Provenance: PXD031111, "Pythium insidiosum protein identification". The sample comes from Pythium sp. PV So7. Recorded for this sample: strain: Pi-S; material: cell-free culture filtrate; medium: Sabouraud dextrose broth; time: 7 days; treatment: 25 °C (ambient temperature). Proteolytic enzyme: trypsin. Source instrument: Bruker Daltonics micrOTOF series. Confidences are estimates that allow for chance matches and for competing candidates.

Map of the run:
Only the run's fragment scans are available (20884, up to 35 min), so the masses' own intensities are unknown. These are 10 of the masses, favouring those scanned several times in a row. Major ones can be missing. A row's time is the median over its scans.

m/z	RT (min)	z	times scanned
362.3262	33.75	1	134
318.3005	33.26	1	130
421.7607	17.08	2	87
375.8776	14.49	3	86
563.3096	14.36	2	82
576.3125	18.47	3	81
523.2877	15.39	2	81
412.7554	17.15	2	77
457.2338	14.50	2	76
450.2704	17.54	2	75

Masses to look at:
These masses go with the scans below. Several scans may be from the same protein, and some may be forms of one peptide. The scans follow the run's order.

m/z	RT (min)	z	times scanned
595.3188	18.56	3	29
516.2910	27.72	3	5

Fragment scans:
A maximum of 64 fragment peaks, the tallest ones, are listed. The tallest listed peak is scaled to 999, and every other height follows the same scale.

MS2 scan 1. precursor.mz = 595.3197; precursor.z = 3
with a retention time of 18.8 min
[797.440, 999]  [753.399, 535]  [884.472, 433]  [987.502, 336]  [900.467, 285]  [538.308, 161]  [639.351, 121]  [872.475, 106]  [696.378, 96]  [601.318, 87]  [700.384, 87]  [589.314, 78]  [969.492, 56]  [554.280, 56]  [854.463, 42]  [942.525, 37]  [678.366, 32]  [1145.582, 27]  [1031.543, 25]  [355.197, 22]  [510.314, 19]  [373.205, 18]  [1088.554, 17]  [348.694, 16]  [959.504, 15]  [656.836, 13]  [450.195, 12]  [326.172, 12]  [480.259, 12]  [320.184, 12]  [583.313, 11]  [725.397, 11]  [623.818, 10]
Annotation: none made
Interpretation: unknown

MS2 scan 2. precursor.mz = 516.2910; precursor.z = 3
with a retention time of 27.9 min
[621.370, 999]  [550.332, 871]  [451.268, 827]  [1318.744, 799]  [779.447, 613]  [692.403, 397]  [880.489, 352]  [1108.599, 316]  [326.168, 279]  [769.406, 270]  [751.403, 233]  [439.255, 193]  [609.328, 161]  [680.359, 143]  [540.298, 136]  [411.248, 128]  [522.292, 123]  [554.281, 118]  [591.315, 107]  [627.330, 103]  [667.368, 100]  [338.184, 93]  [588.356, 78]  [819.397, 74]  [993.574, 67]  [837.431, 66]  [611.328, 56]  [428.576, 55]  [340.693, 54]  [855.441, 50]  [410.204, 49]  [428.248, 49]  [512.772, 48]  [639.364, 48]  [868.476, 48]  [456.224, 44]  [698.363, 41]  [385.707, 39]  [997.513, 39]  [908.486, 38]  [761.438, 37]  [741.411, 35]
Annotation: none made
Interpretation: not identified

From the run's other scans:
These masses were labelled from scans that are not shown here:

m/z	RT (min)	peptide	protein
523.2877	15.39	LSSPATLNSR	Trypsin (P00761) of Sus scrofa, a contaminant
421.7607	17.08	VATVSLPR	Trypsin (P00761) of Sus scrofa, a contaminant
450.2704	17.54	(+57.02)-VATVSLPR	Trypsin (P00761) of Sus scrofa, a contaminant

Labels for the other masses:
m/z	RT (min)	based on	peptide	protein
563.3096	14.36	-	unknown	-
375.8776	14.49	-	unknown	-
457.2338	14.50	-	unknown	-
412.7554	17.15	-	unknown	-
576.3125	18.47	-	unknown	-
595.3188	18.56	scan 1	unknown	-
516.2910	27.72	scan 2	unknown	-
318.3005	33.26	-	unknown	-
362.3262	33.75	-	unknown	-